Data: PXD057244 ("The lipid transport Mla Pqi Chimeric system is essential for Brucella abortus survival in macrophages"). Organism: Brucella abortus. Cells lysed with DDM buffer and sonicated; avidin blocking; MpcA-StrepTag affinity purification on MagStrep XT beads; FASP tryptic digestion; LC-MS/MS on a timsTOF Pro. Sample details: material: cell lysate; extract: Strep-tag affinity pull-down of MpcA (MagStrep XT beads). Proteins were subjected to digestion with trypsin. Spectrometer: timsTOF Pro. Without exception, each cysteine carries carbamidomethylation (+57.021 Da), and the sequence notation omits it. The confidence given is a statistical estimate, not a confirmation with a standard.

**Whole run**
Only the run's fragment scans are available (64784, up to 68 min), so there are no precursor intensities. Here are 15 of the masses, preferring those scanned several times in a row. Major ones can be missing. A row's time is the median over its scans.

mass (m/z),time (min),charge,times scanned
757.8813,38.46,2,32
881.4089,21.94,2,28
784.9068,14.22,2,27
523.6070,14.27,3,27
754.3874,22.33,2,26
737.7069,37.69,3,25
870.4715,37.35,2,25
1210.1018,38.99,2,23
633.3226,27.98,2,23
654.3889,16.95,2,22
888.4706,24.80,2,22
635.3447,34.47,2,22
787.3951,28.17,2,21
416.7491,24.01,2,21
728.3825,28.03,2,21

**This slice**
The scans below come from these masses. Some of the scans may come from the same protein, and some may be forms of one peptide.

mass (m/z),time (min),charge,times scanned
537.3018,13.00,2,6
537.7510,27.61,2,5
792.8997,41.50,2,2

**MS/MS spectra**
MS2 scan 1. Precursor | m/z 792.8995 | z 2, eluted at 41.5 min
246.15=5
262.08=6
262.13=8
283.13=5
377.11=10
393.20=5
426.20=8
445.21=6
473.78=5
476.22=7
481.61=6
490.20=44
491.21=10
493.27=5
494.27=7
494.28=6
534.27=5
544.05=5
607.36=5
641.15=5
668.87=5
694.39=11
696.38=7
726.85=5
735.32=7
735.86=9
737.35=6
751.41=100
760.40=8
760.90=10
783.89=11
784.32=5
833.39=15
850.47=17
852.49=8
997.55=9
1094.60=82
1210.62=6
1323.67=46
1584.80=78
Explained peaks: -
ID: no peptide assigned
Several fragments fit a peptide of similar m/z: IM(ox)NDPFVGSLTFAR/2 at m/z 792.40, with y2 246.15, b4 490.20, y4 494.27, y5 607.36, y6 694.39, y7 751.41, y9 997.55, y10 1094.60, y12 1323.67

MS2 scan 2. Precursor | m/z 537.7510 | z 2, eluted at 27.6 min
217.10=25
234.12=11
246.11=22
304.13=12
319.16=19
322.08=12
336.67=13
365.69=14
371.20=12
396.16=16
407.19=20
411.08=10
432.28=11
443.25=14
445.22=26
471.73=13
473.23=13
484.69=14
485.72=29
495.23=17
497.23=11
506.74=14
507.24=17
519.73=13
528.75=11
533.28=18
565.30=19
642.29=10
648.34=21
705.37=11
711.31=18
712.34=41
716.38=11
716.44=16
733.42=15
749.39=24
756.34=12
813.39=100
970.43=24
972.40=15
Explained peaks: -
ID: no reliable match

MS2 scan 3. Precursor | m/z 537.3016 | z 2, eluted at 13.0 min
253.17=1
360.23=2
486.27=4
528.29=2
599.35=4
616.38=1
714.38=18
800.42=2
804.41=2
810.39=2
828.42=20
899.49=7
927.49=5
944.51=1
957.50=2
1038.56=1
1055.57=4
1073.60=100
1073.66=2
Explained peaks: [(360.23, "y3"), (804.41, "y7"), (486.27, "b4"), (599.35, "b5"), (714.38, "b6"), (828.42, "b7"), (927.49, "b8"), (253.17, "b2-NH3"), (800.42, "a7"), (899.49, "a8"), (528.29, "parent-H2O 2+"), (1073.60, "parent")]
ID: LRSEIDNVK
Probability correct: 0.99

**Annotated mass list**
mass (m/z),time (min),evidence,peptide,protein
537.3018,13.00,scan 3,LRSEIDNVK,"KRT1 of Homo sapiens (or a close relative), a contaminant"
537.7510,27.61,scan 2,no label,-
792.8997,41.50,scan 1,no label,-